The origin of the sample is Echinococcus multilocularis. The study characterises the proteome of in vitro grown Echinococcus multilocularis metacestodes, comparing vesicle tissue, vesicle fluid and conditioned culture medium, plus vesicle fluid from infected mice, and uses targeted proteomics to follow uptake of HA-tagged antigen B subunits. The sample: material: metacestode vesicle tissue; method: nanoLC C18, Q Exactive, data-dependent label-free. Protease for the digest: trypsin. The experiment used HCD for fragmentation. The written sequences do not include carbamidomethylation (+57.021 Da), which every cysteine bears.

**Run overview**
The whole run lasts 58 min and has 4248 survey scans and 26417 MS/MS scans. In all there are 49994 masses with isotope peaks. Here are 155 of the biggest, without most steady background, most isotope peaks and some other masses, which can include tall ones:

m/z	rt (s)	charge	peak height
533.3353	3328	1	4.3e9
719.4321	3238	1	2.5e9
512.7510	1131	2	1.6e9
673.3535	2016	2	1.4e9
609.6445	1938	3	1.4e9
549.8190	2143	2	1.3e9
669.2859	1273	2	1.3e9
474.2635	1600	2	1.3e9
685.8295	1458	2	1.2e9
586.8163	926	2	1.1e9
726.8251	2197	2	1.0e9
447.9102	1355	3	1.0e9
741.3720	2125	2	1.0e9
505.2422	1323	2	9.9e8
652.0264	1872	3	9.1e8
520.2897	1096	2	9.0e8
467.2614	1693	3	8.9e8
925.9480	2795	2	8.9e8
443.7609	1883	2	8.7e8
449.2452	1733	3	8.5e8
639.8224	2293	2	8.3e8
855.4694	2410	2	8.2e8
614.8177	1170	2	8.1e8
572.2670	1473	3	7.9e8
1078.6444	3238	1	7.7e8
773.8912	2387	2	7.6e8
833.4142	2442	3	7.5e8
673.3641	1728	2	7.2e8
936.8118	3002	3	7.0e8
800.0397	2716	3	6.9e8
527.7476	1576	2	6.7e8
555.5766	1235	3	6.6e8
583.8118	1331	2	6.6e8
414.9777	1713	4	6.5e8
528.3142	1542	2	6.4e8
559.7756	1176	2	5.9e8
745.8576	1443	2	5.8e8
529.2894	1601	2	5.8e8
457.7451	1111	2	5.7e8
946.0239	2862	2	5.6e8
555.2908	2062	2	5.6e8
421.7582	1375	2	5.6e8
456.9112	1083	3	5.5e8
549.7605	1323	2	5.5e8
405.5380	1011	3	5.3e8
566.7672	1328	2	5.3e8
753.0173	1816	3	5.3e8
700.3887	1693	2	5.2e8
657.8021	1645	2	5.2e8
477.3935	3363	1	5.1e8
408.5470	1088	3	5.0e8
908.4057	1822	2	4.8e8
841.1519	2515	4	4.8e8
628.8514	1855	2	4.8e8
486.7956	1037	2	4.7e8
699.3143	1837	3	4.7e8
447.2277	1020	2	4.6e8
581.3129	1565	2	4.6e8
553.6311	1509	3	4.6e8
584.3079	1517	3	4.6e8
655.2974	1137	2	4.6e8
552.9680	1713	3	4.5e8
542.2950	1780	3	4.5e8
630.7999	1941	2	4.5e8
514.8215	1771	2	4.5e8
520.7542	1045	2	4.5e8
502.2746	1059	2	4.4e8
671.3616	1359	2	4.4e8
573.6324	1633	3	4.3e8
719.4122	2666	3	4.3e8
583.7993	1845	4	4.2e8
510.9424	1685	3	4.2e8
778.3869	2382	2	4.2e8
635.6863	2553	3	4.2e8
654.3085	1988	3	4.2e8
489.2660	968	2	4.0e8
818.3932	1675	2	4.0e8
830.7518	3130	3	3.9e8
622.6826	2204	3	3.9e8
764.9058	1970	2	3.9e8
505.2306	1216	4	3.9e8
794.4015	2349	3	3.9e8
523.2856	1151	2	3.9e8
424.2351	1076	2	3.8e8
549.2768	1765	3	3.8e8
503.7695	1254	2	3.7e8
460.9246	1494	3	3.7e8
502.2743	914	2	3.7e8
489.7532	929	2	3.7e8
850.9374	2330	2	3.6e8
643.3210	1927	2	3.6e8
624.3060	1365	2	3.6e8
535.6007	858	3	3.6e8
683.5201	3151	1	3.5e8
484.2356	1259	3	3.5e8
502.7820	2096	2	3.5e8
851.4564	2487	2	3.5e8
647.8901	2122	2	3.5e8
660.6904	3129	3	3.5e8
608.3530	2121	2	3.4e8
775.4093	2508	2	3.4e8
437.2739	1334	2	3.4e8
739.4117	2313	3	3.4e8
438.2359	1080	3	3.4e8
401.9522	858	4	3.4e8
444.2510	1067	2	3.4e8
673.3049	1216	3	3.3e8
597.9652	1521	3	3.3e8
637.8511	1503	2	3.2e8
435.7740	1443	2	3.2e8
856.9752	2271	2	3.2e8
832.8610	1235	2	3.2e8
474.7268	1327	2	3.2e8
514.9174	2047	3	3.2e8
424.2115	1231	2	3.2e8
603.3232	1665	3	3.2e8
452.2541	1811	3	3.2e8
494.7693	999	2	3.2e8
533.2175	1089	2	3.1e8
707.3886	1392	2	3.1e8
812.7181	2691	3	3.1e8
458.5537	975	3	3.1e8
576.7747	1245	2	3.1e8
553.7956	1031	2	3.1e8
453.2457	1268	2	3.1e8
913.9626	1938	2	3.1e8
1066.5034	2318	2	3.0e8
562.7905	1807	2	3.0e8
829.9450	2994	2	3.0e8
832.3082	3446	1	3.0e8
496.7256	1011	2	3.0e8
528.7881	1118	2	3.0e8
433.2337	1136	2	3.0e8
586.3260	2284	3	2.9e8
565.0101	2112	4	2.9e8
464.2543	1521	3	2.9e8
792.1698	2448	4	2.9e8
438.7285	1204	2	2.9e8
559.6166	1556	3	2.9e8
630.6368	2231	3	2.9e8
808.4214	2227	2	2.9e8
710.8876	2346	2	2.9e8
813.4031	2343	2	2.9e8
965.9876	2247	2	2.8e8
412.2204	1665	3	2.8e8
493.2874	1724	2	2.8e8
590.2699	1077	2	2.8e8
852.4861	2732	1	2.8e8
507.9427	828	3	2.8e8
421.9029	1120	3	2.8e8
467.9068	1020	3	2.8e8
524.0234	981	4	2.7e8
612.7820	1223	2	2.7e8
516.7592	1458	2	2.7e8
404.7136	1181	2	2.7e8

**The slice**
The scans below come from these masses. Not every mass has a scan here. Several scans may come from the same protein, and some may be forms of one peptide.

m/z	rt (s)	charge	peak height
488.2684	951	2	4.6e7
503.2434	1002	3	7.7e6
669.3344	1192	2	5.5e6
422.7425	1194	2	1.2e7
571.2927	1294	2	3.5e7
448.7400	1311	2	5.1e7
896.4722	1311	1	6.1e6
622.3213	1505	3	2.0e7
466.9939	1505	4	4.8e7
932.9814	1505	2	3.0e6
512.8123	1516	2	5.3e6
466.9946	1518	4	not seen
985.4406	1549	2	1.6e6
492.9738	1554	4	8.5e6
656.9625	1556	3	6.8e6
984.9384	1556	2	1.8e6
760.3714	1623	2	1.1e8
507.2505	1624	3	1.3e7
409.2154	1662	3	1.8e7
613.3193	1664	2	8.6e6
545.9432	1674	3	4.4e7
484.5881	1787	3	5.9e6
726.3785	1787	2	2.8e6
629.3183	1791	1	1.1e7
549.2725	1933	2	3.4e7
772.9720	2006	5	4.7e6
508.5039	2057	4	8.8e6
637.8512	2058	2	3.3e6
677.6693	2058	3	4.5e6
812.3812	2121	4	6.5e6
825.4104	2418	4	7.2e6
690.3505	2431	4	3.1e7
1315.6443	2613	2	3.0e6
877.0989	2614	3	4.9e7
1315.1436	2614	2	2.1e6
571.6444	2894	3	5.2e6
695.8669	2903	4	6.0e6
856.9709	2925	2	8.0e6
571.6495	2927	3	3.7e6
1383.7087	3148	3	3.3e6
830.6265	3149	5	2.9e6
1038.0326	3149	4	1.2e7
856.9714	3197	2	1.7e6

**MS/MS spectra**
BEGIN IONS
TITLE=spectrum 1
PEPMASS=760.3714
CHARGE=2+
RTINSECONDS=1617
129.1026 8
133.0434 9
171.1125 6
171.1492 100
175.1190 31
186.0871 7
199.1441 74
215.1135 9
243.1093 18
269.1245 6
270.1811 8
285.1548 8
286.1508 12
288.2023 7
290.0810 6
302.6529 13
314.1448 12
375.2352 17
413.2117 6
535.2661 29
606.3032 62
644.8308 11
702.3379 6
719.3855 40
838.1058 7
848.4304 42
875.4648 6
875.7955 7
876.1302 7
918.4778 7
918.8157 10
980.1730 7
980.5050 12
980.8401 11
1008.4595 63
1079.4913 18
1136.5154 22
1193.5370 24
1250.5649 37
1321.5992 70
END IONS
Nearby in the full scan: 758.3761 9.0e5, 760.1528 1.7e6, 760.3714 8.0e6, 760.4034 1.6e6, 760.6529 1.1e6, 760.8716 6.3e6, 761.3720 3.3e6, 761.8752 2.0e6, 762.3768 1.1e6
Peptide call: VVAGGGACEIACSIR, probability 0.99
Interpreted peaks:
mz,ion
175.1190,y(1)
288.2023,y(2)
375.2352,y(3)
535.2661,y(4)
606.3032,y(5)
719.3855,y(6)
848.4304,y(7)
1008.4595,y(8)
1079.4913,y(9)
1136.5154,y(10)
1193.5370,y(11)
1250.5649,y(12)
1321.5992,y(13)
199.1441,b(2)
270.1811,b(3)
171.1492,a(2)
171.1125,int(VA)
186.0871,int(AGG)
243.1093,int(AGGG)
285.1548,int(VAGG)
290.0810,int(CE)
133.0434,imm. C(cam)

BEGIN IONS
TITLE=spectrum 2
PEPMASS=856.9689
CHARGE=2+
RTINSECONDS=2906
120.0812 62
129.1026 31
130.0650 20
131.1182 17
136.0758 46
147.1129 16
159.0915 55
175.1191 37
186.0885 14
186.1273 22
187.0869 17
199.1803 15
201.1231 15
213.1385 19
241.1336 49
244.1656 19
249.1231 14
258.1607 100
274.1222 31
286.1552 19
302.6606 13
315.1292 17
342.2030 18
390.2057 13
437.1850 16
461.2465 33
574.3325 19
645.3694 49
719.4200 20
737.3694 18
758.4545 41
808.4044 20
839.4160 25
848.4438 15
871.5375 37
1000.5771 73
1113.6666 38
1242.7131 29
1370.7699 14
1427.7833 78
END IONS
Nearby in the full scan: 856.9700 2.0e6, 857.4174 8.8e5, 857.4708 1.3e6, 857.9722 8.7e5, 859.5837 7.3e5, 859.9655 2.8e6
Peptide call: WVGGAEIELIAIATGGR, probability 0.99
Interpreted peaks:
mz,ion
175.1191,y(1)
390.2057,y(4)
461.2465,y(5)
574.3325,y(6)
645.3694,y(7)
758.4545,y(8)
871.5375,y(9)
1000.5771,y(10)
1113.6666,y(11)
1242.7131,y(12)
1370.7699,y(14)
1427.7833,y(15)
286.1552,b(2)
258.1607,a(2)
186.0885,int(GGA)
315.1292,int(GGAE)
159.0915,imm. W

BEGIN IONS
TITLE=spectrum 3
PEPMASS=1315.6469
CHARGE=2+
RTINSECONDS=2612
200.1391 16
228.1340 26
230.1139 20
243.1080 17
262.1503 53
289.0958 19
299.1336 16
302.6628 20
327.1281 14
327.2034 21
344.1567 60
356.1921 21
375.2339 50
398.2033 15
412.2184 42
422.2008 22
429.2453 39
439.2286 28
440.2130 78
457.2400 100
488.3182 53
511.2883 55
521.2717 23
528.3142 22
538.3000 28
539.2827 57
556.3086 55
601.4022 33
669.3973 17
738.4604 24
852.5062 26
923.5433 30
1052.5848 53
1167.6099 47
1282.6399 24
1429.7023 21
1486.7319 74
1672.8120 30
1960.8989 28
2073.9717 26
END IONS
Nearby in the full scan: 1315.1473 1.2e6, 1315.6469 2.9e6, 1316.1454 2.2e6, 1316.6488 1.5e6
Peptide call: TGANLVICQWGFDDEANHLLLSR via the M+1 peak, probability 0.99
Interpreted peaks:
mz,ion
262.1503,y(2)
375.2339,y(3)
488.3182,y(4)
601.4022,y(5)
738.4604,y(6)
852.5062,y(7)
923.5433,y(8)
1052.5848,y(9)
1167.6099,y(10)
1282.6399,y(11)
1429.7023,y(12)
1486.7319,y(13)
1672.8120,y(14)
1960.8989,y(16)
2073.9717,y(17)
230.1139,b(3)
344.1567,b(4)
457.2400,b(5)
556.3086,b(6)
669.3973,b(7)
327.1281,b(4)-NH3
439.2286,b(5)-H2O
440.2130,b(5)-NH3
538.3000,b(6)-H2O
539.2827,b(6)-NH3
429.2453,a(5)
528.3142,a(6)
200.1391,int(NL-CO)
228.1340,int(NL)
243.1080,int(GAN)
289.0958,int(CQ)
327.2034,int(NLV)
356.1921,int(GANL)

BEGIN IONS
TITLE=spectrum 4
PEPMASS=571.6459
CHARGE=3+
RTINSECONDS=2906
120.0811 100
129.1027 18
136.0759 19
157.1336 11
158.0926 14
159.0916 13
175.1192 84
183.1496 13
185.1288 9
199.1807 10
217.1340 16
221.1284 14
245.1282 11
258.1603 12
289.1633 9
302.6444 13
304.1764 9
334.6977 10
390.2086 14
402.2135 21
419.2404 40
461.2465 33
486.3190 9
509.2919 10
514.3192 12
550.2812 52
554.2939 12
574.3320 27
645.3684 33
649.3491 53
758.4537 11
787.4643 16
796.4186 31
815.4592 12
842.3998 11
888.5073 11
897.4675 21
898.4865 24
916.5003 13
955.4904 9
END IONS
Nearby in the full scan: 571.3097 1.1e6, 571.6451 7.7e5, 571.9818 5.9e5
Same neutral mass as scan 2, in a different charge state and at about the same time. The peaks in common include that scan's y(1), y(4), y(5), y(6), y(7) and y(8).
Peptide call: WVGGAEIELIAIATGGR, probability 0.90
Interpreted peaks:
mz,ion
175.1192,y(1)
289.1633,y(3)
390.2086,y(4)
461.2465,y(5)
574.3320,y(6)
645.3684,y(7)
758.4537,y(8)
842.3998,b(8)
955.4904,b(9)
158.0926,y(1)-NH3
258.1603,a(2)
159.0916,imm. W
Another precursor seems to contribute: RFPLGPFTFVMPFR (3+, m/z 571.31): b(2) 304.1764, y(3) 419.2404, y(4) 550.2812, y(5) 649.3491, y(6) 796.4186, b(7) 815.4592, y(7) 897.4675, b(8) 916.5003

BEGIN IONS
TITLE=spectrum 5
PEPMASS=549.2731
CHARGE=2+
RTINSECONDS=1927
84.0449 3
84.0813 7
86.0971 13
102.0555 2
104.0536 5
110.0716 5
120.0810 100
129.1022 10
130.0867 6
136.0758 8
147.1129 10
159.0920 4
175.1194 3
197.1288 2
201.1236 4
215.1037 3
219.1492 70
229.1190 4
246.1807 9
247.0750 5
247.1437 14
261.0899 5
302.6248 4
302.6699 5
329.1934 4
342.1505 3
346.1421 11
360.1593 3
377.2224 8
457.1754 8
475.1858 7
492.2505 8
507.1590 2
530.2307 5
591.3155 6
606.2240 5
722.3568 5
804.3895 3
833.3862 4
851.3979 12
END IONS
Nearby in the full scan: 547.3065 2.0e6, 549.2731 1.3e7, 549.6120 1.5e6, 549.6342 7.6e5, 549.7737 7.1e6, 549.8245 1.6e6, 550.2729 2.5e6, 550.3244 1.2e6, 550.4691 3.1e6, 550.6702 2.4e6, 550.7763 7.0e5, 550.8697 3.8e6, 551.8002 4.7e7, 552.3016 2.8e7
Peptide call: FVEMVDMVK, probability 0.99
Interpreted peaks:
mz,ion
147.1129,y(1)
246.1807,y(2)
377.2224,y(3)
492.2505,y(4)
591.3155,y(5)
722.3568,y(6)
851.3979,y(7)
247.1437,b(2)
129.1022,y(1)-H2O
130.0867,y(1)-NH3
833.3862,y(7)-H2O
219.1492,a(2)
201.1236,int(VE-CO)
215.1037,int(VD)
229.1190,int(VE)
247.0750,int(DM)
261.0899,int(EM)
342.1505,int(VEM-H2O)
346.1421,int(MVD)
360.1593,int(VEM)
475.1858,int(EMVD)
84.0449,imm. E-H2O
84.0813,imm. K-NH3
102.0555,imm. E
104.0536,imm. M
120.0810,imm. F

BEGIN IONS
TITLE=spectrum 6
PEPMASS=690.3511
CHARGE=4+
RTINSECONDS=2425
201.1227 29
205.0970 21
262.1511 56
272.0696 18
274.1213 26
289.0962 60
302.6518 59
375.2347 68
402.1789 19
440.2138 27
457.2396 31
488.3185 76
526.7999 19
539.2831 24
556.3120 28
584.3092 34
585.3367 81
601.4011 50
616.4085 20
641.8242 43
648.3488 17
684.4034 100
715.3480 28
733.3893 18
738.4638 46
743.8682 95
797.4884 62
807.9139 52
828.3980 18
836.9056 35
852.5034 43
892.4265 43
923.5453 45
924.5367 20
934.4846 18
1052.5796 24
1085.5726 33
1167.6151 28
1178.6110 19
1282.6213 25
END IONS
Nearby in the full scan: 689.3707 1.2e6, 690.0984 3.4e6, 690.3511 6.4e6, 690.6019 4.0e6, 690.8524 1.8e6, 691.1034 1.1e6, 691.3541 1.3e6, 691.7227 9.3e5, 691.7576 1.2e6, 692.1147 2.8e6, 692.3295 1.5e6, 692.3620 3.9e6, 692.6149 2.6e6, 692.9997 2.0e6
Peptide call: KTGANLVICQWGFDDEANHLLLSR via the M+1 peak, probability 0.99
Interpreted peaks:
mz,ion
262.1511,y(2)
375.2347,y(3)
488.3185,y(4)
601.4011,y(5)
738.4638,y(6)
852.5034,y(7)
923.5453,y(8)
1052.5796,y(9)
526.7999,y(9)²⁺
1167.6151,y(10)
584.3092,y(10)²⁺
1282.6213,y(11)
641.8242,y(11)²⁺
715.3480,y(12)²⁺
743.8682,y(13)²⁺
836.9056,y(14)²⁺
585.3367,b(6)
684.4034,b(7)
797.4884,b(8)
1085.5726,b(10)
828.3980,y(14)-NH3²⁺
892.4265,y(15)-NH3²⁺
201.1227,int(LS)
205.0970,int(GF)
274.1213,int(IC)
289.0962,int(CQ)
402.1789,int(ICQ)

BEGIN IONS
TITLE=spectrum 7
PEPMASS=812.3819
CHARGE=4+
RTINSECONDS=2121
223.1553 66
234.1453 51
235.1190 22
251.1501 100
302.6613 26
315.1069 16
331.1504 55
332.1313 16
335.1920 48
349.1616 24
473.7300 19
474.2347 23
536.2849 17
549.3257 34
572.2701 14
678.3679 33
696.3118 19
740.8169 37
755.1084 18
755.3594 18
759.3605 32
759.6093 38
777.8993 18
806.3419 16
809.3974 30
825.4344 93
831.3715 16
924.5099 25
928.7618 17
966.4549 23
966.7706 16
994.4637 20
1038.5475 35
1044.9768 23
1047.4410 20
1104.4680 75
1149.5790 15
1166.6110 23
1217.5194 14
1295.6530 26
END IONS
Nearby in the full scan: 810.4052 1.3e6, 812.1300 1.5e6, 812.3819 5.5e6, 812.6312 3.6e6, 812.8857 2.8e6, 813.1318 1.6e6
Peptide call: NPHLGIDCLHTGTCDMKEQNVFETLTSK via the M+1 peak, probability 0.99
Interpreted peaks:
mz,ion
234.1453,y(2)
335.1920,y(3)
549.3257,y(5)
678.3679,y(6)
825.4344,y(7)
924.5099,y(8)
1038.5475,y(9)
1166.6110,y(10)
1295.6530,y(11)
777.8993,y(13)²⁺
994.4637,y(17)²⁺
1044.9768,y(18)²⁺
928.7618,y(24)³⁺
966.4549,y(25)³⁺
759.3605,y(26)⁴⁺
349.1616,b(3)
1104.4680,b(19)²⁺
1149.5790,y(10)-NH3
331.1504,b(3)-H2O
332.1313,b(3)-NH3
223.1553,int(HL-CO)
235.1190,int(PH)
251.1501,int(HL)
759.6093,y(26)⁴⁺ iso1

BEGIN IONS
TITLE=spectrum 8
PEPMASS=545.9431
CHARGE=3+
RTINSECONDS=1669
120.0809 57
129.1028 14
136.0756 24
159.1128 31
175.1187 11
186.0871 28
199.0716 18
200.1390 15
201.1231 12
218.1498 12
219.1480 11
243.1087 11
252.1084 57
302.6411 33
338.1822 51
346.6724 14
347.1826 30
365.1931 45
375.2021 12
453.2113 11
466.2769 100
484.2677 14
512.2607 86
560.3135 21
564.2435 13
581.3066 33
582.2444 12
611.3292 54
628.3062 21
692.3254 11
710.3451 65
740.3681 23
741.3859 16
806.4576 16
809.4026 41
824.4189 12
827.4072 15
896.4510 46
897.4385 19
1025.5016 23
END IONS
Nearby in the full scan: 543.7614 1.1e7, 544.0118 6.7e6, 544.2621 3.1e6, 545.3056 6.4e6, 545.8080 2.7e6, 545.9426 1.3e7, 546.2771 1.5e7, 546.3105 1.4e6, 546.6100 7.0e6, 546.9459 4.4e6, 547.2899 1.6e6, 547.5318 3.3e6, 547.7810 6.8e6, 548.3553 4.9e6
Peptide call: HNLFVESVEDYRK, probability 0.99
Interpreted peaks:
mz,ion
466.2769,y(3)
581.3066,y(4)
710.3451,y(5)
809.4026,y(6)
896.4510,y(7)
1025.5016,y(8)
252.1084,b(2)
365.1931,b(3)
512.2607,b(4)
611.3292,b(5)
740.3681,b(6)
827.4072,b(7)
129.1028,y(1)-H2O
692.3254,y(5)-H2O
346.6724,y(5)-H2O²⁺
347.1826,b(3)-H2O
484.2677,a(4)
375.2021,int(NLF)
564.2435,int(EDYR)
120.0809,imm. F
136.0756,imm. Y

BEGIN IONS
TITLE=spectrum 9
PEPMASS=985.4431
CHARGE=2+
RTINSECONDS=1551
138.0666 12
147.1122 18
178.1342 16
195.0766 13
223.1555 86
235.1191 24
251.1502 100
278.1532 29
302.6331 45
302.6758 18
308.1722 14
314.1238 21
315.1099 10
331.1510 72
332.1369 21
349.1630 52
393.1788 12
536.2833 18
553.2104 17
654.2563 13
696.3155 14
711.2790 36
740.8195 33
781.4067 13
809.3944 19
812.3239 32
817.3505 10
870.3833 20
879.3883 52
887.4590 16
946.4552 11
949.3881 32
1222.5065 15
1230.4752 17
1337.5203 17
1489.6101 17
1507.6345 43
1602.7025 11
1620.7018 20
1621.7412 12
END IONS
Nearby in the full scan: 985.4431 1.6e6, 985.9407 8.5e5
Peptide call: NPHLGIDCLHTGTCDMK via the M+1 peak, probability 0.99
Interpreted peaks:
mz,ion
147.1122,y(1)
278.1532,y(2)
393.1788,y(3)
553.2104,y(4)
654.2563,y(5)
711.2790,y(6)
812.3239,y(7)
949.3881,y(8)
1222.5065,y(10)
1337.5203,y(11)
1507.6345,y(13)
1620.7018,y(14)
879.3883,y(15)²⁺
349.1630,b(3)
1489.6101,y(13)-H2O
1602.7025,y(14)-H2O
870.3833,y(15)-H2O²⁺
195.0766,b(2)-NH3
331.1510,b(3)-H2O
332.1369,b(3)-NH3
223.1555,int(HL-CO)
235.1191,int(PH)
251.1502,int(HL)
308.1722,int(HLG)

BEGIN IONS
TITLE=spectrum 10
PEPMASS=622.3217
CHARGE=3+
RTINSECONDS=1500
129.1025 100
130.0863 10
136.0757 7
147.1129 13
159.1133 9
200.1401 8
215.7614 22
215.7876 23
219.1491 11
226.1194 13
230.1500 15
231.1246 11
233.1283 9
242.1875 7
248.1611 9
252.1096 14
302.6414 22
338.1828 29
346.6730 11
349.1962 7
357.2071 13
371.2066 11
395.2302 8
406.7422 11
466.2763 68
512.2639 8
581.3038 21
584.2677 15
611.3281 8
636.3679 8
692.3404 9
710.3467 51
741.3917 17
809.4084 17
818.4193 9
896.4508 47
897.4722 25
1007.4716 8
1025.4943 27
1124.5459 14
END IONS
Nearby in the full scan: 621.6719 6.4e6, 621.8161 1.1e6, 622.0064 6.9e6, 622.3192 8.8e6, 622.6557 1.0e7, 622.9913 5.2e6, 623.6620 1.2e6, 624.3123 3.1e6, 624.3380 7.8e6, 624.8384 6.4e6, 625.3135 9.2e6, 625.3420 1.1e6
Relative to scan 8, the neutral mass is about 229.14 Da heavier. The peaks in common include that scan's y(3), y(4), y(5), y(6), y(7) and y(8). Moved by the same mass: that scan's b(4) to 741.3917 (b(6) here).
Peptide call: TKHNLFVESVEDYRK, probability 0.99
Interpreted peaks:
mz,ion
147.1129,y(1)
466.2763,y(3)
581.3038,y(4)
710.3467,y(5)
809.4084,y(6)
896.4508,y(7)
1025.4943,y(8)
1124.5459,y(9)
818.4193,y(13)²⁺
230.1500,b(2)
741.3917,b(6)
371.2066,b(6)²⁺
129.1025,y(1)-H2O
130.0863,y(1)-NH3
692.3404,y(5)-H2O
346.6730,y(5)-H2O²⁺
1007.4716,y(8)-H2O
349.1962,b(3)-H2O
252.1096,int(HN)
512.2639,int(HNLF)
136.0757,imm. Y

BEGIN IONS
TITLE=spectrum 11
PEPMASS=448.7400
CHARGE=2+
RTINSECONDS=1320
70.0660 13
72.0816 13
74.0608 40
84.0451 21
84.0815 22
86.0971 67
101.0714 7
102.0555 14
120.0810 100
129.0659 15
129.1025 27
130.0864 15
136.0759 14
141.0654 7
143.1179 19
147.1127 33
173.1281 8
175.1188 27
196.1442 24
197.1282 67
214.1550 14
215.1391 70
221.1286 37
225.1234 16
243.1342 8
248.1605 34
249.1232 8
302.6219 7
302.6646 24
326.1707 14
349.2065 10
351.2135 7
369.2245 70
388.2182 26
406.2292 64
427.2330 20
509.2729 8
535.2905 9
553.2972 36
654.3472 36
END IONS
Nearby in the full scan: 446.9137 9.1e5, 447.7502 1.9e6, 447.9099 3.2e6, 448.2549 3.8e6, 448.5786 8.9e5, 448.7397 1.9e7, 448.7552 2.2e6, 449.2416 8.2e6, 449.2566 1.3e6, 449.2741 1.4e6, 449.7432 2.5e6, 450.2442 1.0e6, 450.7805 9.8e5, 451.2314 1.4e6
Peptide call: ELTFGTTK, probability 0.99
Interpreted peaks:
mz,ion
147.1127,y(1)
248.1605,y(2)
349.2065,y(3)
406.2292,y(4)
553.2972,y(5)
654.3472,y(6)
243.1342,b(2)
129.1025,y(1)-H2O
130.0864,y(1)-NH3
388.2182,y(4)-H2O
535.2905,y(5)-H2O
225.1234,b(2)-H2O
326.1707,b(3)-H2O
102.0555,a(1)
215.1391,a(2)
221.1286,int(TF-CO)
249.1232,int(TF)
74.0608,imm. T
84.0451,imm. E-H2O
84.0815,imm. K-NH3
86.0971,imm. L/I
120.0810,imm. F

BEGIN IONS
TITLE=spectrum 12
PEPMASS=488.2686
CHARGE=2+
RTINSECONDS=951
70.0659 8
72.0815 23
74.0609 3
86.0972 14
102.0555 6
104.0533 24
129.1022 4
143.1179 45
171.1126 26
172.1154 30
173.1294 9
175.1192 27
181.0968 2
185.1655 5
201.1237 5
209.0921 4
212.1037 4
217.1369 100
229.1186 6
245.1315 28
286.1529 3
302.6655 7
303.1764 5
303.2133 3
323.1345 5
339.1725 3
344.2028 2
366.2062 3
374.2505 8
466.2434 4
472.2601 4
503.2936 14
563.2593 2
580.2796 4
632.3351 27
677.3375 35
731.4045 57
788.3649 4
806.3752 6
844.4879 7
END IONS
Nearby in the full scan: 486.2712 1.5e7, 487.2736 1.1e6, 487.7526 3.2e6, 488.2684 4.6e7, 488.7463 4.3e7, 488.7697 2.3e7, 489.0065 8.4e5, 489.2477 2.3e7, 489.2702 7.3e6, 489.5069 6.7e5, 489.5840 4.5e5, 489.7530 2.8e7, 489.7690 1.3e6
Peptide call: MIVEEAKR, probability 0.99
Interpreted peaks:
mz,ion
175.1192,y(1)
303.2133,y(2)
374.2505,y(3)
503.2936,y(4)
632.3351,y(5)
731.4045,y(6)
366.2062,y(6)²⁺
844.4879,y(7)
245.1315,b(2)
344.2028,b(3)
217.1369,a(2)
201.1237,int(VE-CO)
229.1186,int(VE)
72.0815,imm. V
86.0972,imm. L/I
102.0555,imm. E
104.0533,imm. M
Another precursor seems to contribute: AVEPNYQR (2+, m/z 488.75): b(2) 171.1126, y(2) 303.1764, y(3) 466.2434, y(4) 580.2796, y(5) 677.3375, y(6) 806.3752

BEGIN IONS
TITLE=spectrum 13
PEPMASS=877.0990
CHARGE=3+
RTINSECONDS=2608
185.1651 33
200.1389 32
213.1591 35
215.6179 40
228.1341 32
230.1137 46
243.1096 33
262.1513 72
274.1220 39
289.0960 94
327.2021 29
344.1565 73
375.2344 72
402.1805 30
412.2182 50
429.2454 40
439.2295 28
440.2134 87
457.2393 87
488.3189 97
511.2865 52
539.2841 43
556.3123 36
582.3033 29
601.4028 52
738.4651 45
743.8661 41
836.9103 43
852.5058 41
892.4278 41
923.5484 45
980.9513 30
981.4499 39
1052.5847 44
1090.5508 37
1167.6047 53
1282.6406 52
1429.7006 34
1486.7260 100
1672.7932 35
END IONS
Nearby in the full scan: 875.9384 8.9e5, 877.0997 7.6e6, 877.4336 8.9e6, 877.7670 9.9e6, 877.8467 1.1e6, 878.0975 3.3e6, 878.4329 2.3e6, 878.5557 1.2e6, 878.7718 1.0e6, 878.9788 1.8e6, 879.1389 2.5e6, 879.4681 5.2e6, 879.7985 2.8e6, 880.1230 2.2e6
Peptide call: TGANLVICQWGFDDEANHLLLSR, probability 0.99
Interpreted peaks:
mz,ion
262.1513,y(2)
375.2344,y(3)
488.3189,y(4)
601.4028,y(5)
738.4651,y(6)
852.5058,y(7)
923.5484,y(8)
1052.5847,y(9)
1167.6047,y(10)
1282.6406,y(11)
1429.7006,y(12)
1486.7260,y(13)
743.8661,y(13)²⁺
1672.7932,y(14)
836.9103,y(14)²⁺
980.9513,y(16)²⁺
230.1137,b(3)
344.1565,b(4)
457.2393,b(5)
556.3123,b(6)
892.4278,y(15)-NH3²⁺
439.2295,b(5)-H2O
440.2134,b(5)-NH3
539.2841,b(6)-NH3
429.2454,a(5)
185.1651,int(LV-CO)
200.1389,int(NL-CO)
213.1591,int(LV)
228.1341,int(NL)
243.1096,int(GAN)
274.1220,int(IC)
289.0960,int(CQ)
327.2021,int(NLV)
402.1805,int(ICQ)
981.4499,y(16)²⁺ iso1

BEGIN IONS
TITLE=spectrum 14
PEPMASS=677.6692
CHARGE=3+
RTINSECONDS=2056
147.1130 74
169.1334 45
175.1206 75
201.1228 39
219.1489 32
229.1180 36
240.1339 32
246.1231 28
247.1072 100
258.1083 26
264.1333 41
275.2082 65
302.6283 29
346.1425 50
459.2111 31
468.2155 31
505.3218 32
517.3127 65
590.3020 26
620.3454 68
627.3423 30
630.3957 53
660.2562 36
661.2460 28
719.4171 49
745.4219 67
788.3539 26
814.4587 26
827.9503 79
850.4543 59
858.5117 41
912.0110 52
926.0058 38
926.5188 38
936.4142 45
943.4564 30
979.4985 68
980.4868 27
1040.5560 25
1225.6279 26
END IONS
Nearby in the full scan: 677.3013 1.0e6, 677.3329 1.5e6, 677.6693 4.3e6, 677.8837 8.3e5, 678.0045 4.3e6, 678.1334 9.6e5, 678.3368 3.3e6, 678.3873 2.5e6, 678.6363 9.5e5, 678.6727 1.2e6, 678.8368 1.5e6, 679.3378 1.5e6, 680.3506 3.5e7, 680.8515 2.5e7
Peptide call: QYEQEKFVEMVDMVKK, probability 0.99
Interpreted peaks:
mz,ion
147.1130,y(1)
275.2082,y(2)
505.3218,y(4)
620.3454,y(5)
719.4171,y(6)
850.4543,y(7)
979.4985,y(8)
1225.6279,y(10)
943.4564,y(15)-NH3²⁺
661.2460,b(5)-NH3
788.3539,b(6)-H2O
936.4142,b(7)-NH3
468.2155,b(7)-H2O²⁺
264.1333,a(2)
346.1425,int(MVD)

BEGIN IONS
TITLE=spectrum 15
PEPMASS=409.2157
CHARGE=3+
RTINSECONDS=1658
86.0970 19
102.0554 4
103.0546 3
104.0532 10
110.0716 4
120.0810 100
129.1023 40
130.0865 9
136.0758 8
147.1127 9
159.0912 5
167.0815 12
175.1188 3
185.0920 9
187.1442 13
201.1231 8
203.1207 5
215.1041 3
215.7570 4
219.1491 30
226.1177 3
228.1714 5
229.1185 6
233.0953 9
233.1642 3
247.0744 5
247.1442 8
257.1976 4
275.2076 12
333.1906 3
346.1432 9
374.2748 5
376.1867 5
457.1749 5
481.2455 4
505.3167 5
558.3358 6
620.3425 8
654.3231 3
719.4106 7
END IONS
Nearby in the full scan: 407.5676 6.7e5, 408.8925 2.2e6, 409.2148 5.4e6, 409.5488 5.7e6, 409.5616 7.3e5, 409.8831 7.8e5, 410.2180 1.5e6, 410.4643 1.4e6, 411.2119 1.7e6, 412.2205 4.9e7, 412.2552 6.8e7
Against scan 5, this peptide measures about 128.09 Da heavier. Recurring here: that scan's b(2) and y(1). Shifted by that mass: scan 5's y(2) to 374.2748 (y(3) here), y(3) to 505.3167 (y(4) here), y(4) to 620.3425 (y(5) here), y(5) to 719.4106 (y(6) here).
Peptide call: FVEMVDMVKK, probability 0.99
Interpreted peaks:
mz,ion
147.1127,y(1)
275.2076,y(2)
374.2748,y(3)
505.3167,y(4)
620.3425,y(5)
719.4106,y(6)
247.1442,b(2)
376.1867,b(3)
129.1023,y(1)-H2O
130.0865,y(1)-NH3
257.1976,y(2)-H2O
481.2455,y(8)-H2O²⁺
219.1491,a(2)
201.1231,int(VE-CO)
215.1041,int(VD)
228.1714,int(VK)
229.1185,int(VE)
247.0744,int(DM)
346.1432,int(MVD)
102.0554,imm. E
104.0532,imm. M
120.0810,imm. F

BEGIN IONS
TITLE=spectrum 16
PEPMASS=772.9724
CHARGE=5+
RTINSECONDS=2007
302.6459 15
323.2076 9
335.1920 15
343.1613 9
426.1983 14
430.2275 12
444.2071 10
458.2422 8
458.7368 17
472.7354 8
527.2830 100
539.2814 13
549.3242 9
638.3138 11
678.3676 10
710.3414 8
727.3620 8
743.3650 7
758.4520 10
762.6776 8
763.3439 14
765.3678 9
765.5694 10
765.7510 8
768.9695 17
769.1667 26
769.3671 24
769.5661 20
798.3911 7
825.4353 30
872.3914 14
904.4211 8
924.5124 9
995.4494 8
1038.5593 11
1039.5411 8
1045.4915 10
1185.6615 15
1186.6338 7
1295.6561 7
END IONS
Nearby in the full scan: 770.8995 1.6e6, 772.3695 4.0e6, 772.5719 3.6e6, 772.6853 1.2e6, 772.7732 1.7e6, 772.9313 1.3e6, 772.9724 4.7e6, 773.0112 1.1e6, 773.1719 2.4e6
Peptide call: QVQEKNPHLGIDCLHTGTCDMKEQNVFETLTSK via the M+3 peak, probability 0.85
Interpreted peaks:
mz,ion
335.1920,y(3)
549.3242,y(5)
678.3676,y(6)
825.4353,y(7)
924.5124,y(8)
1038.5593,y(9)
1295.6561,y(11)
727.3620,b(6)
769.3671,y(13)-NH3²⁺
710.3414,b(6)-NH3
472.7354,b(8)-NH3²⁺
768.9695,parent-NH3⁵⁺
769.1667,parent-NH3⁵⁺ iso1

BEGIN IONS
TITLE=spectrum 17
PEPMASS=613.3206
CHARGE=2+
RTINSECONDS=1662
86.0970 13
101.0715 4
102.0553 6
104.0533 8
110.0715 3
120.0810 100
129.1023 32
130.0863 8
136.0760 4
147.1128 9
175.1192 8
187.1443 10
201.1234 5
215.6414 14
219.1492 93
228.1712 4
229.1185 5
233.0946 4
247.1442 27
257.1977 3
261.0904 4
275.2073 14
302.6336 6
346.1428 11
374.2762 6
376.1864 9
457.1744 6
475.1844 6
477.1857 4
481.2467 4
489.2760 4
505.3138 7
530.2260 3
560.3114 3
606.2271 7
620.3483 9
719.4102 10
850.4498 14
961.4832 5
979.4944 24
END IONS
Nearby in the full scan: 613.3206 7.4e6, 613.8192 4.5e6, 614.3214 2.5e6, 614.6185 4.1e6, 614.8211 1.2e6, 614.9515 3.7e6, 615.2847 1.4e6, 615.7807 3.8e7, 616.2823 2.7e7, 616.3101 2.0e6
The same neutral mass as scan 15, in a different charge state and at about the same time. The peaks in common include that scan's b(2), b(3), y(1), y(2), y(3), y(4), y(5) and y(6).
Peptide call: FVEMVDMVKK, probability 0.99
Interpreted peaks:
mz,ion
147.1128,y(1)
275.2073,y(2)
374.2762,y(3)
505.3138,y(4)
620.3483,y(5)
719.4102,y(6)
850.4498,y(7)
979.4944,y(8)
247.1442,b(2)
376.1864,b(3)
129.1023,y(1)-H2O
130.0863,y(1)-NH3
257.1977,y(2)-H2O
961.4832,y(8)-H2O
481.2467,y(8)-H2O²⁺
219.1492,a(2)
201.1234,int(VE-CO)
228.1712,int(VK)
229.1185,int(VE)
233.0946,int(EM-CO)
261.0904,int(EM)
346.1428,int(MVD)
475.1844,int(EMVD)
477.1857,int(MVDM)
102.0553,imm. E
104.0533,imm. M
120.0810,imm. F

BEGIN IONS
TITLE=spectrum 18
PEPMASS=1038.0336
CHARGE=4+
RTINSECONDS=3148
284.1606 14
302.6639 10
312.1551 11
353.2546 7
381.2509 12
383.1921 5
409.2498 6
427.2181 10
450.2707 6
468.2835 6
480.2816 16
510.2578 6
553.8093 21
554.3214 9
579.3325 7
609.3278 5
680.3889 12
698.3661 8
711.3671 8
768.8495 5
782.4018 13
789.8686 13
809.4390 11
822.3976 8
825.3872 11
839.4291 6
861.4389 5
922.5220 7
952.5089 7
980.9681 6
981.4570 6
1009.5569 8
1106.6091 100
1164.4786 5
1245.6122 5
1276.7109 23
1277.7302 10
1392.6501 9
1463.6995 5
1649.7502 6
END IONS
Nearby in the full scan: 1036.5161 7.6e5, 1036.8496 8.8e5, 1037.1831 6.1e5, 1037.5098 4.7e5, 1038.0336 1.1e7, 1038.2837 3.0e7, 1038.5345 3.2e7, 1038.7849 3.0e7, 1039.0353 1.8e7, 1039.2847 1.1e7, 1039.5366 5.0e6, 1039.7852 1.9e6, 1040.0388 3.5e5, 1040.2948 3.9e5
Peptide call: ISTIEQYAMHAFADALESIPVALSENAGLPSIETVAYVK, probability 0.90
Interpreted peaks:
mz,ion
409.2498,y(3)
480.2816,y(4)
680.3889,y(6)
809.4390,y(7)
922.5220,y(8)
1009.5569,y(9)
1106.6091,y(10)
553.8093,y(10)²⁺
1276.7109,y(12)
839.4291,y(16)²⁺
1245.6122,b(11)
1392.6501,b(12)
1463.6995,b(13)
789.8686,b(14)²⁺
1649.7502,b(15)
825.3872,b(15)²⁺
284.1606,b(3)-H2O
980.9681,b(18)-H2O²⁺
981.4570,b(18)-NH3²⁺
381.2509,int(IPVA)
427.2181,int(ESIP)
468.2835,int(PVALS)

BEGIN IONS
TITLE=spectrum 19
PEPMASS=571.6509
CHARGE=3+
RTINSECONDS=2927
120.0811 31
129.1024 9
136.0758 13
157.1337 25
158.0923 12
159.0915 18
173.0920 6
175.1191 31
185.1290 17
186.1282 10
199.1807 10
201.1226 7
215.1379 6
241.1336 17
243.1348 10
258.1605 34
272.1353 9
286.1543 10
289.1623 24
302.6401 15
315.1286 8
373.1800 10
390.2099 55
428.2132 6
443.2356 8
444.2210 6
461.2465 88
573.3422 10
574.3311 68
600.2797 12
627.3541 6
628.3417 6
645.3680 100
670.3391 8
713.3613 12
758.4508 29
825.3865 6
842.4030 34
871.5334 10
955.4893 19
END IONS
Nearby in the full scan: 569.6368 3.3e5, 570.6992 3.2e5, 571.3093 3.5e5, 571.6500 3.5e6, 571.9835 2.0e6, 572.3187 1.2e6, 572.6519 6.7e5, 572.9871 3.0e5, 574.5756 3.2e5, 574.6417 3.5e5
Same neutral mass as scan 2, in a different charge state and at about the same time. Shared peaks include scan 2's b(2), y(1), y(4), y(5), y(6), y(7), y(8) and y(9).
Peptide call: WVGGAEIELIAIATGGR, probability 0.99
Interpreted peaks:
mz,ion
175.1191,y(1)
289.1623,y(3)
390.2099,y(4)
461.2465,y(5)
574.3311,y(6)
645.3680,y(7)
758.4508,y(8)
871.5334,y(9)
286.1543,b(2)
600.2797,b(6)
713.3613,b(7)
842.4030,b(8)
955.4893,b(9)
158.0923,y(1)-NH3
272.1353,y(3)-NH3
373.1800,y(4)-NH3
443.2356,y(5)-H2O
444.2210,y(5)-NH3
627.3541,y(7)-H2O
628.3417,y(7)-NH3
258.1605,a(2)
157.1337,int(IA-CO)
173.0920,int(AT)
185.1290,int(IA)
215.1379,int(EI-CO)
243.1348,int(EI)
315.1286,int(GGAE)
159.0915,imm. W

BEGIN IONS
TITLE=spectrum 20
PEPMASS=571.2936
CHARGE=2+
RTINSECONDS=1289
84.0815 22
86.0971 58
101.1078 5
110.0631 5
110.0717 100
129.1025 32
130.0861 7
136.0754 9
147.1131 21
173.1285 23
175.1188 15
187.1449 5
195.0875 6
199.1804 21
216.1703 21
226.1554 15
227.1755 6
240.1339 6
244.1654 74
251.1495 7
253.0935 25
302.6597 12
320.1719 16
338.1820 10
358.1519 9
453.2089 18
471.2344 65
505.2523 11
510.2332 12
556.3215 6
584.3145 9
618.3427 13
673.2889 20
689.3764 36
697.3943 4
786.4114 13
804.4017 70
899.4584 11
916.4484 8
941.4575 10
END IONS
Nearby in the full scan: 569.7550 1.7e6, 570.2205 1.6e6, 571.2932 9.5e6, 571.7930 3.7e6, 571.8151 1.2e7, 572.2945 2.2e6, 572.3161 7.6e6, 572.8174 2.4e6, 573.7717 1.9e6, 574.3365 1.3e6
Peptide call: SLHDALCVAR, probability 0.99
Interpreted peaks:
mz,ion
175.1188,y(1)
505.2523,y(4)
618.3427,y(5)
689.3764,y(6)
804.4017,y(7)
941.4575,y(8)
471.2344,y(8)²⁺
338.1820,b(3)
453.2089,b(4)
320.1719,b(3)-H2O
173.1285,a(2)
251.1495,int(LH)
253.0935,int(HD)
86.0971,imm. L/I
110.0717,imm. H

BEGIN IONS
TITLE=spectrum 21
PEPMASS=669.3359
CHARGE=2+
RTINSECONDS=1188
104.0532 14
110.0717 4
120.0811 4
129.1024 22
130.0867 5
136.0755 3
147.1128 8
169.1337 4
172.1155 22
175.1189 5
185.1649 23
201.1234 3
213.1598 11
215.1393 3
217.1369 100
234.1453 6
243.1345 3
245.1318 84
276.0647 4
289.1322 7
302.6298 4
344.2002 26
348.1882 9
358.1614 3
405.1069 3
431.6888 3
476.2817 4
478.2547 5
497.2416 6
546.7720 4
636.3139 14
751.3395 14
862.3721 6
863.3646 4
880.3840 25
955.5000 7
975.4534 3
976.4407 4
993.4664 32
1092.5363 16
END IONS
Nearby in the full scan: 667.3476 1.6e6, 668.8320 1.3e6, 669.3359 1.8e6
Peptide call: MLVIEDCKNSK via the M+1 peak, probability 0.99
Interpreted peaks:
mz,ion
147.1128,y(1)
234.1453,y(2)
348.1882,y(3)
476.2817,y(4)
636.3139,y(5)
751.3395,y(6)
880.3840,y(7)
993.4664,y(8)
497.2416,y(8)²⁺
1092.5363,y(9)
546.7720,y(9)²⁺
245.1318,b(2)
344.2002,b(3)
129.1024,y(1)-H2O
130.0867,y(1)-NH3
862.3721,y(7)-H2O
863.3646,y(7)-NH3
431.6888,y(7)-H2O²⁺
975.4534,y(8)-H2O
976.4407,y(8)-NH3
217.1369,a(2)
185.1649,int(LV-CO)
213.1598,int(LV)
215.1393,int(IE-CO)
243.1345,int(IE)
276.0647,int(DC)
289.1322,int(CK)
358.1614,int(IED)
405.1069,int(EDC)
104.0532,imm. M

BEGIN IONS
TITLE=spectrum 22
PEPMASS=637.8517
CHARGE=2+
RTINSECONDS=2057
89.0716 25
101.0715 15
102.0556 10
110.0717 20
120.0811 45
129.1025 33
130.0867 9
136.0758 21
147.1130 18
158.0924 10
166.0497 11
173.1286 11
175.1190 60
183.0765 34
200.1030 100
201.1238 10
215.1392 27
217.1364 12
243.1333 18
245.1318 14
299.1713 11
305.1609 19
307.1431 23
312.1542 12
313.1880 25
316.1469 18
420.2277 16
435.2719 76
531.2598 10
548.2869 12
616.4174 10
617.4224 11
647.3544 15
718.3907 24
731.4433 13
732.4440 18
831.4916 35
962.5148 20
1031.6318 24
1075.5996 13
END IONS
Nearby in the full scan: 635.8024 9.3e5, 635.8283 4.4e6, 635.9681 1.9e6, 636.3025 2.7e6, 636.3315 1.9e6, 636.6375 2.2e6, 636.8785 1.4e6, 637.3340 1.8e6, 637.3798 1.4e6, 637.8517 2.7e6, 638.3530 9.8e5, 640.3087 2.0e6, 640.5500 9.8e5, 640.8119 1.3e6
Peptide call: AQIMLAVQLCK, probability 0.99
Interpreted peaks:
mz,ion
147.1130,y(1)
307.1431,y(2)
420.2277,y(3)
548.2869,y(4)
647.3544,y(5)
718.3907,y(6)
962.5148,y(8)
1075.5996,y(9)
200.1030,b(2)
313.1880,b(3)
129.1025,y(1)-H2O
130.0867,y(1)-NH3
531.2598,y(4)-NH3
183.0765,b(2)-NH3
299.1713,int(AVQ)
101.0715,imm. Q

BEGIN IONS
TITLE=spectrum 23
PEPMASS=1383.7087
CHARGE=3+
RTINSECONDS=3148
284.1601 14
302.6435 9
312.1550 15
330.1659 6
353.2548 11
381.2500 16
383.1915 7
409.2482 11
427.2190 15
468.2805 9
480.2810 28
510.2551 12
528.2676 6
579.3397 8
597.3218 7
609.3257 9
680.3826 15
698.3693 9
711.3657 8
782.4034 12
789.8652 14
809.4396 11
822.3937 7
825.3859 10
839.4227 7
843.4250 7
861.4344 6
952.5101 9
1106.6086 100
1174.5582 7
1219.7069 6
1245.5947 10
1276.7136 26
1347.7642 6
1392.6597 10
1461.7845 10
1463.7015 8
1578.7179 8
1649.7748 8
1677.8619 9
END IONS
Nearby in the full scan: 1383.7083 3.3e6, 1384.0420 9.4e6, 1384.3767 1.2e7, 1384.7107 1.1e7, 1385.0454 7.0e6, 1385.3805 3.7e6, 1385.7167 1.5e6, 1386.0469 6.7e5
Same neutral mass as scan 18, at another charge and at about the same time. Shared peaks include that scan's b(15), b(15)²⁺, y(3), y(4), y(7), y(10), y(12) and y(16)²⁺.
Peptide call: ISTIEQYAMHAFADALESIPVALSENAGLPSIETVAYVK, probability 0.90
Interpreted peaks:
mz,ion
409.2482,y(3)
480.2810,y(4)
579.3397,y(5)
809.4396,y(7)
1106.6086,y(10)
1219.7069,y(11)
1276.7136,y(12)
1347.7642,y(13)
1461.7845,y(14)
1677.8619,y(16)
839.4227,y(16)²⁺
1174.5582,b(10)
1245.5947,b(11)
1392.6597,b(12)
1463.7015,b(13)
1578.7179,b(14)
789.8652,b(14)²⁺
1649.7748,b(15)
825.3859,b(15)²⁺
284.1601,b(3)-H2O
312.1550,int(LES-H2O)
330.1659,int(LES)
381.2500,int(IPVA)
427.2190,int(ESIP)
468.2805,int(PVALS)
528.2676,int(PSIET)
597.3218,int(PVALSE)

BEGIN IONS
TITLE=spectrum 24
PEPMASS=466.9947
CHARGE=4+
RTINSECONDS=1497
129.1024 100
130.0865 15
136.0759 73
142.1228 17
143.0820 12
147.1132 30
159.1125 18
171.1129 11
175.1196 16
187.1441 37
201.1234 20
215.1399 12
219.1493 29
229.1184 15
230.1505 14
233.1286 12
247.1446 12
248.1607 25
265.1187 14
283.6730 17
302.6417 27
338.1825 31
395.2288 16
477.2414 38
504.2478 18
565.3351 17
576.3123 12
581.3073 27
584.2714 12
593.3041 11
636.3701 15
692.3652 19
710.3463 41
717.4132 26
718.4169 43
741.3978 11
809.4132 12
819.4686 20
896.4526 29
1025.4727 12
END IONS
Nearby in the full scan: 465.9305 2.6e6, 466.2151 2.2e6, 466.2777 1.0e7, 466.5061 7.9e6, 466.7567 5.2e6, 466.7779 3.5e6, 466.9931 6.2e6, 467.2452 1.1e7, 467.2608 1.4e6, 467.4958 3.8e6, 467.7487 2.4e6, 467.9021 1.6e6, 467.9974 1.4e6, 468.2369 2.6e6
The same neutral mass as scan 10, in a different charge state and at about the same time. Recurring here: scan 10's b(2), b(6), y(1), y(4), y(5), y(6), y(7) and y(8).
Peptide call: TKHNLFVESVEDYRK, probability 0.99
Interpreted peaks:
mz,ion
147.1132,y(1)
581.3073,y(4)
710.3463,y(5)
809.4132,y(6)
896.4526,y(7)
1025.4727,y(8)
230.1505,b(2)
741.3978,b(6)
129.1024,y(1)-H2O
130.0865,y(1)-NH3
504.2478,y(8)-H2O²⁺
136.0759,imm. Y

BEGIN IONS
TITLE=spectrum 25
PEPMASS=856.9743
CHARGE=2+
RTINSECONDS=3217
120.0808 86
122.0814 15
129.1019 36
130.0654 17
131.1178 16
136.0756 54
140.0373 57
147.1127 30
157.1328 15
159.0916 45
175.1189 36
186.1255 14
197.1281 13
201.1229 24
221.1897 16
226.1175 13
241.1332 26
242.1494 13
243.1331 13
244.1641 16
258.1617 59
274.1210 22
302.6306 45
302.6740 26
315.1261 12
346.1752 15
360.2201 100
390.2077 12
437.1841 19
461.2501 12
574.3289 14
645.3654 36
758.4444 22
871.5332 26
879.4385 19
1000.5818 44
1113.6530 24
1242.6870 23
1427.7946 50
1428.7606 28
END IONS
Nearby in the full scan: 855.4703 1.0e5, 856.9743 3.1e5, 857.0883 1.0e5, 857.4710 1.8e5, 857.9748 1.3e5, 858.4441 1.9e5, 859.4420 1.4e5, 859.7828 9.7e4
Same neutral mass as scan 19, in a different charge state, but 5 min later. Shared peaks include that scan's y(1), y(4), y(5), y(6), y(7), y(8) and y(9).
Peptide call: WVGGAEIELIAIATGGR, probability 0.99
Interpreted peaks:
mz,ion
175.1189,y(1)
390.2077,y(4)
461.2501,y(5)
574.3289,y(6)
645.3654,y(7)
758.4444,y(8)
871.5332,y(9)
1000.5818,y(10)
1113.6530,y(11)
1242.6870,y(12)
1427.7946,y(15)
258.1617,a(2)
315.1261,int(GGAE)
159.0916,imm. W

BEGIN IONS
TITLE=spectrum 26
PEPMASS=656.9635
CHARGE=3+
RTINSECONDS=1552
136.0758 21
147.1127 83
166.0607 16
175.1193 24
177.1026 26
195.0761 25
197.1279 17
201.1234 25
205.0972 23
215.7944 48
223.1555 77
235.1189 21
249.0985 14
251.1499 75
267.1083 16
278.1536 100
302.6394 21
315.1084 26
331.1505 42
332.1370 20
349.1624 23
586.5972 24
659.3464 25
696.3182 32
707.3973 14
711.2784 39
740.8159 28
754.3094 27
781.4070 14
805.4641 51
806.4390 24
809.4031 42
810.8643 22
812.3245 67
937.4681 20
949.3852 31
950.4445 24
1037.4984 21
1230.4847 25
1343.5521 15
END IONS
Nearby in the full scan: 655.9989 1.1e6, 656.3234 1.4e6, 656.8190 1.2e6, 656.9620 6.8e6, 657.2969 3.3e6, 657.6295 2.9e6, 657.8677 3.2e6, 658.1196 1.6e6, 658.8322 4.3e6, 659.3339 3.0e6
Peptide call: NPHLGIDCLHTGTCDMK, probability 0.90
Interpreted peaks:
mz,ion
147.1127,y(1)
278.1536,y(2)
711.2784,y(6)
812.3245,y(7)
949.3852,y(8)
754.3094,y(13)²⁺
810.8643,y(14)²⁺
586.5972,y(15)³⁺
349.1624,b(3)
195.0761,b(2)-NH3
331.1505,b(3)-H2O
332.1370,b(3)-NH3

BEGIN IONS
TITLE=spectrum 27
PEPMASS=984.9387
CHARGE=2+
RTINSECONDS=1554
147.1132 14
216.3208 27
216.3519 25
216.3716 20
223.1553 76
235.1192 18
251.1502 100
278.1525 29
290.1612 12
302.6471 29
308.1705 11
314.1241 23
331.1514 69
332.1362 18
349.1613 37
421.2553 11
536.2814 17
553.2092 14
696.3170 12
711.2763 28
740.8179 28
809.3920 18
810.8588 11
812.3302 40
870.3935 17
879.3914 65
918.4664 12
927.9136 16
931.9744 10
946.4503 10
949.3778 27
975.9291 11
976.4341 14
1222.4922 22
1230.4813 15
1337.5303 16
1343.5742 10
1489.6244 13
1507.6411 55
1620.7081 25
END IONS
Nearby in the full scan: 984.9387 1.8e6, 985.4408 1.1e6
Same neutral mass as scan 26, in a different charge state and at about the same time. Shared peaks include that scan's b(3), y(1), y(2), y(6), y(7), y(8) and y(14)²⁺.
Peptide call: NPHLGIDCLHTGTCDMK, probability 0.99
Interpreted peaks:
mz,ion
147.1132,y(1)
278.1525,y(2)
553.2092,y(4)
711.2763,y(6)
812.3302,y(7)
949.3778,y(8)
1222.4922,y(10)
1337.5303,y(11)
1507.6411,y(13)
1620.7081,y(14)
810.8588,y(14)²⁺
879.3914,y(15)²⁺
927.9136,y(16)²⁺
349.1613,b(3)
1489.6244,y(13)-H2O
870.3935,y(15)-H2O²⁺
331.1514,b(3)-H2O
332.1362,b(3)-NH3
975.9291,parent-H2O²⁺
976.4341,parent-NH3²⁺
223.1553,int(HL-CO)
235.1192,int(PH)
251.1502,int(HL)
308.1705,int(HLG)
421.2553,int(HLGI)

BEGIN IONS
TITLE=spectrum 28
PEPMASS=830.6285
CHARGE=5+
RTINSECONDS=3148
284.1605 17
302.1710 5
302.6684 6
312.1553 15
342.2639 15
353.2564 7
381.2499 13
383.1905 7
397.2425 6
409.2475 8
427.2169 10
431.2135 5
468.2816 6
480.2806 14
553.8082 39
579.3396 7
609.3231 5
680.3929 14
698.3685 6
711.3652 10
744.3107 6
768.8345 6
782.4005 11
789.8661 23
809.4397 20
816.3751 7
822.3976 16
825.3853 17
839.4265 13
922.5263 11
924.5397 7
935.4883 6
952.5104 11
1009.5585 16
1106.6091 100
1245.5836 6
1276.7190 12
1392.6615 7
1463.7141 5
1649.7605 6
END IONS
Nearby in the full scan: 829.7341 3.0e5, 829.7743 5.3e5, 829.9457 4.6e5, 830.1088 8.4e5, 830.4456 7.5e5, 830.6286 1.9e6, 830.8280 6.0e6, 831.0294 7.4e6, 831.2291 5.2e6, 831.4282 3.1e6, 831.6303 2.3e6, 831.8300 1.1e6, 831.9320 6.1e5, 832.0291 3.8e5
The same neutral mass as scan 18, at another charge and at about the same time. The peaks in common include that scan's y(6), y(7), y(8), y(9), y(10), y(10)²⁺, y(12) and y(16)²⁺.
Peptide call: ISTIEQYAMHAFADALESIPVALSENAGLPSIETVAYVK, probability 0.90
Interpreted peaks:
mz,ion
409.2475,y(3)
480.2806,y(4)
680.3929,y(6)
809.4397,y(7)
922.5263,y(8)
1009.5585,y(9)
1106.6091,y(10)
553.8082,y(10)²⁺
1276.7190,y(12)
839.4265,y(16)²⁺
302.1710,b(3)
1245.5836,b(11)
1392.6615,b(12)
1463.7141,b(13)
789.8661,b(14)²⁺
1649.7605,b(15)
825.3853,b(15)²⁺
284.1605,b(3)-H2O
397.2425,b(4)-H2O
816.3751,b(15)-H2O²⁺
381.2499,int(IPVA)
427.2169,int(ESIP)
431.2135,int(STIE)
468.2816,int(PVALS)

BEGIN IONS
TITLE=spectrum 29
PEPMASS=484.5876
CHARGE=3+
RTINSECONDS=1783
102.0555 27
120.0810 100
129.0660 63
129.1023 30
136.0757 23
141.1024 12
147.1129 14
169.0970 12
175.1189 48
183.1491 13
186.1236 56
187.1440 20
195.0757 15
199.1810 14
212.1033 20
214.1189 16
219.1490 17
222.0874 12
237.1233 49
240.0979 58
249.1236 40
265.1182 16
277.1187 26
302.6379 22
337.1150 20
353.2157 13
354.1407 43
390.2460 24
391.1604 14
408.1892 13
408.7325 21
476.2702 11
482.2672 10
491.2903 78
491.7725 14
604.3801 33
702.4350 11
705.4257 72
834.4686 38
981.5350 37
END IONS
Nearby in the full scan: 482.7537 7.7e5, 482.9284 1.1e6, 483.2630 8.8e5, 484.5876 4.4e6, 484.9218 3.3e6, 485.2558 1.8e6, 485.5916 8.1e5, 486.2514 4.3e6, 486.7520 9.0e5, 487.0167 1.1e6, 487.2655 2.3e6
Peptide call: EQNVFETLTSKR, probability 0.99
Interpreted peaks:
mz,ion
175.1189,y(1)
390.2460,y(3)
491.2903,y(4)
604.3801,y(5)
705.4257,y(6)
353.2157,y(6)²⁺
834.4686,y(7)
981.5350,y(8)
408.7325,y(7)-H2O²⁺
482.2672,y(8)-H2O²⁺
240.0979,b(2)-H2O
354.1407,b(3)-H2O
102.0555,a(1)
186.1236,int(NV-CO)
214.1189,int(NV)
249.1236,int(FE-CO)
277.1187,int(FE)
120.0810,imm. F

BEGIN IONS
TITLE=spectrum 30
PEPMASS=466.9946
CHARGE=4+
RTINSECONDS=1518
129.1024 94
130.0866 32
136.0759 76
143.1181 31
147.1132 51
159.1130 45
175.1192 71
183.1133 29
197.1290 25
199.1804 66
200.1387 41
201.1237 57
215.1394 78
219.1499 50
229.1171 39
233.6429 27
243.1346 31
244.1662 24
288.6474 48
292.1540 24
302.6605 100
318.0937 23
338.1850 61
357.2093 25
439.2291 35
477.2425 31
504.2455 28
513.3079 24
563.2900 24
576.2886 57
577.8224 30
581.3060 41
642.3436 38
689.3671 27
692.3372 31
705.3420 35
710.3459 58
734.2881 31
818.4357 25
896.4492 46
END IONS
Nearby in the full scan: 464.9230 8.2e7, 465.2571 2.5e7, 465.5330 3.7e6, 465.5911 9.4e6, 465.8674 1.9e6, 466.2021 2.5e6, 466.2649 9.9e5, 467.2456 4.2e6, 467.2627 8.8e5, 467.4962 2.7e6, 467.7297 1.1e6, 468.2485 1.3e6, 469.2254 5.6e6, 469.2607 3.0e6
The same precursor as scan 24 and at about the same time. Shared peaks include scan 24's y(1), y(4), y(5) and y(7).
Peptide call: TKHNLFVESVEDYRK, probability 0.90
Interpreted peaks:
mz,ion
147.1132,y(1)
233.6429,y(3)²⁺
581.3060,y(4)
710.3459,y(5)
896.4492,y(7)
129.1024,y(1)-H2O
130.0866,y(1)-NH3
563.2900,y(4)-H2O
692.3372,y(5)-H2O
504.2455,y(8)-H2O²⁺
136.0759,imm. Y

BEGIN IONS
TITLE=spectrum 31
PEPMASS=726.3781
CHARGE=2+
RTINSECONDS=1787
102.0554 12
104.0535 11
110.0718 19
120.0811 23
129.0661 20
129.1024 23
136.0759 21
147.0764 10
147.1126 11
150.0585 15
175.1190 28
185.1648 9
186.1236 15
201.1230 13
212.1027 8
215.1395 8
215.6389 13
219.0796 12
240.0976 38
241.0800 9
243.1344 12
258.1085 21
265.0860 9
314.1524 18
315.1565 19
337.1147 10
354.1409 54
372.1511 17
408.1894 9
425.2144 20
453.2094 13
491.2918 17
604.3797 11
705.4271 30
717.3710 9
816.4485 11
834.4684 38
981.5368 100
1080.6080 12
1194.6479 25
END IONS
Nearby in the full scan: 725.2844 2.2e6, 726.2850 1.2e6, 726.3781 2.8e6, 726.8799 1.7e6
Same neutral mass as scan 29, at another charge and at about the same time. Shared peaks include scan 29's y(1), y(4), y(5), y(6), y(7) and y(8).
Peptide call: EQNVFETLTSKR, probability 0.99
Interpreted peaks:
mz,ion
175.1190,y(1)
491.2918,y(4)
604.3797,y(5)
705.4271,y(6)
834.4684,y(7)
981.5368,y(8)
1080.6080,y(9)
1194.6479,y(10)
258.1085,b(2)
372.1511,b(3)
240.0976,b(2)-H2O
241.0800,b(2)-NH3
354.1409,b(3)-H2O
453.2094,b(4)-H2O
102.0554,a(1)
717.3710,parent-H2O²⁺
215.1395,int(TL)
120.0811,imm. F

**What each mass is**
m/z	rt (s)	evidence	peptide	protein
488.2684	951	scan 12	MIVEEAKR	T-complex protein 1 subunit epsilon (A0A068Y534)
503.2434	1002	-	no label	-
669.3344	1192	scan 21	MLVIEDCKNSK via the M+1 peak	T-complex protein 1 subunit epsilon (A0A068Y534)
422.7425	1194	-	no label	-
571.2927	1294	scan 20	SLHDALCVAR	T-complex protein 1 subunit epsilon (A0A068Y534)
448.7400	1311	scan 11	ELTFGTTK	T-complex protein 1 subunit epsilon (A0A068Y534)
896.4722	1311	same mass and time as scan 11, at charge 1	ELTFGTTK	T-complex protein 1 subunit epsilon (A0A068Y534)
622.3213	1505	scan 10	TKHNLFVESVEDYRK	T-complex protein 1 subunit epsilon (A0A068Y534)
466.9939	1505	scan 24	TKHNLFVESVEDYRK	T-complex protein 1 subunit epsilon (A0A068Y534)
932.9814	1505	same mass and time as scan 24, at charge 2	TKHNLFVESVEDYRK	T-complex protein 1 subunit epsilon (A0A068Y534)
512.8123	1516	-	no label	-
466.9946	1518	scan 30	TKHNLFVESVEDYRK	T-complex protein 1 subunit epsilon (A0A068Y534)
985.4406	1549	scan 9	NPHLGIDCLHTGTCDMK via the M+1 peak	T-complex protein 1 subunit epsilon (A0A068Y534)
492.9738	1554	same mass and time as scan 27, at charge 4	NPHLGIDCLHTGTCDMK	T-complex protein 1 subunit epsilon (A0A068Y534)
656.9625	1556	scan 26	NPHLGIDCLHTGTCDMK	T-complex protein 1 subunit epsilon (A0A068Y534)
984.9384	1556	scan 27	NPHLGIDCLHTGTCDMK	T-complex protein 1 subunit epsilon (A0A068Y534)
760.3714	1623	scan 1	VVAGGGACEIACSIR	T-complex protein 1 subunit epsilon (A0A068Y534)
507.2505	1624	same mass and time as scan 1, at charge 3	VVAGGGACEIACSIR	T-complex protein 1 subunit epsilon (A0A068Y534)
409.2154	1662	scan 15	FVEMVDMVKK	T-complex protein 1 subunit epsilon (A0A068Y534)
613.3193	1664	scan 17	FVEMVDMVKK	T-complex protein 1 subunit epsilon (A0A068Y534)
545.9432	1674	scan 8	HNLFVESVEDYRK	T-complex protein 1 subunit epsilon (A0A068Y534)
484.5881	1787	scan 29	EQNVFETLTSKR	T-complex protein 1 subunit epsilon (A0A068Y534)
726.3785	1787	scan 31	EQNVFETLTSKR	T-complex protein 1 subunit epsilon (A0A068Y534)
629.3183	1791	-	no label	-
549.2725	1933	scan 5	FVEMVDMVK	T-complex protein 1 subunit epsilon (A0A068Y534)
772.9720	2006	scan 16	QVQEKNPHLGIDCLHTGTCDMKEQNVFETLTSK via the M+3 peak	T-complex protein 1 subunit epsilon (A0A068Y534)
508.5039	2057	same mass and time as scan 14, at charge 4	QYEQEKFVEMVDMVKK	T-complex protein 1 subunit epsilon (A0A068Y534)
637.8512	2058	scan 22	AQIMLAVQLCK	T-complex protein 1 subunit epsilon (A0A068Y534)
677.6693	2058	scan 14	QYEQEKFVEMVDMVKK	T-complex protein 1 subunit epsilon (A0A068Y534)
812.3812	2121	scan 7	NPHLGIDCLHTGTCDMKEQNVFETLTSK via the M+1 peak	T-complex protein 1 subunit epsilon (A0A068Y534)
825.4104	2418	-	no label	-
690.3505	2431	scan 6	KTGANLVICQWGFDDEANHLLLSR via the M+1 peak	T-complex protein 1 subunit epsilon (A0A068Y534)
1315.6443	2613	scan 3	TGANLVICQWGFDDEANHLLLSR via the M+1 peak	T-complex protein 1 subunit epsilon (A0A068Y534)
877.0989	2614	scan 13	TGANLVICQWGFDDEANHLLLSR	T-complex protein 1 subunit epsilon (A0A068Y534)
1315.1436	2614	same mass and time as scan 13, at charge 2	TGANLVICQWGFDDEANHLLLSR	T-complex protein 1 subunit epsilon (A0A068Y534)
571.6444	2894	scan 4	WVGGAEIELIAIATGGR	T-complex protein 1 subunit epsilon (A0A068Y534)
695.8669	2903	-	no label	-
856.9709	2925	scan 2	WVGGAEIELIAIATGGR	T-complex protein 1 subunit epsilon (A0A068Y534)
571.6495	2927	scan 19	WVGGAEIELIAIATGGR	T-complex protein 1 subunit epsilon (A0A068Y534)
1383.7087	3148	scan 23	ISTIEQYAMHAFADALESIPVALSENAGLPSIETVAYVK	T-complex protein 1 subunit epsilon (A0A068Y534)
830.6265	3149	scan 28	ISTIEQYAMHAFADALESIPVALSENAGLPSIETVAYVK	T-complex protein 1 subunit epsilon (A0A068Y534)
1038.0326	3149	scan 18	ISTIEQYAMHAFADALESIPVALSENAGLPSIETVAYVK	T-complex protein 1 subunit epsilon (A0A068Y534)
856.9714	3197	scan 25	WVGGAEIELIAIATGGR	T-complex protein 1 subunit epsilon (A0A068Y534)

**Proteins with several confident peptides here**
- Scans 1, 2, 3, 4, 5, 6, 7, 8, 9, 10, 11, 12, 13, 14, 15, 16, 17, 18, 19, 20, 21, 22, 23, 24, 25, 26, 27, 28, 29, 30 and 31: 19 peptides of T-complex protein 1 subunit epsilon (EmuJ_000717700, A0A068Y534). These scans cover residues 265-279, 282-320, 327-343, 364-371, 374-384, 396-413, 421-435, 443-481 and 484-528 of its 543 residues.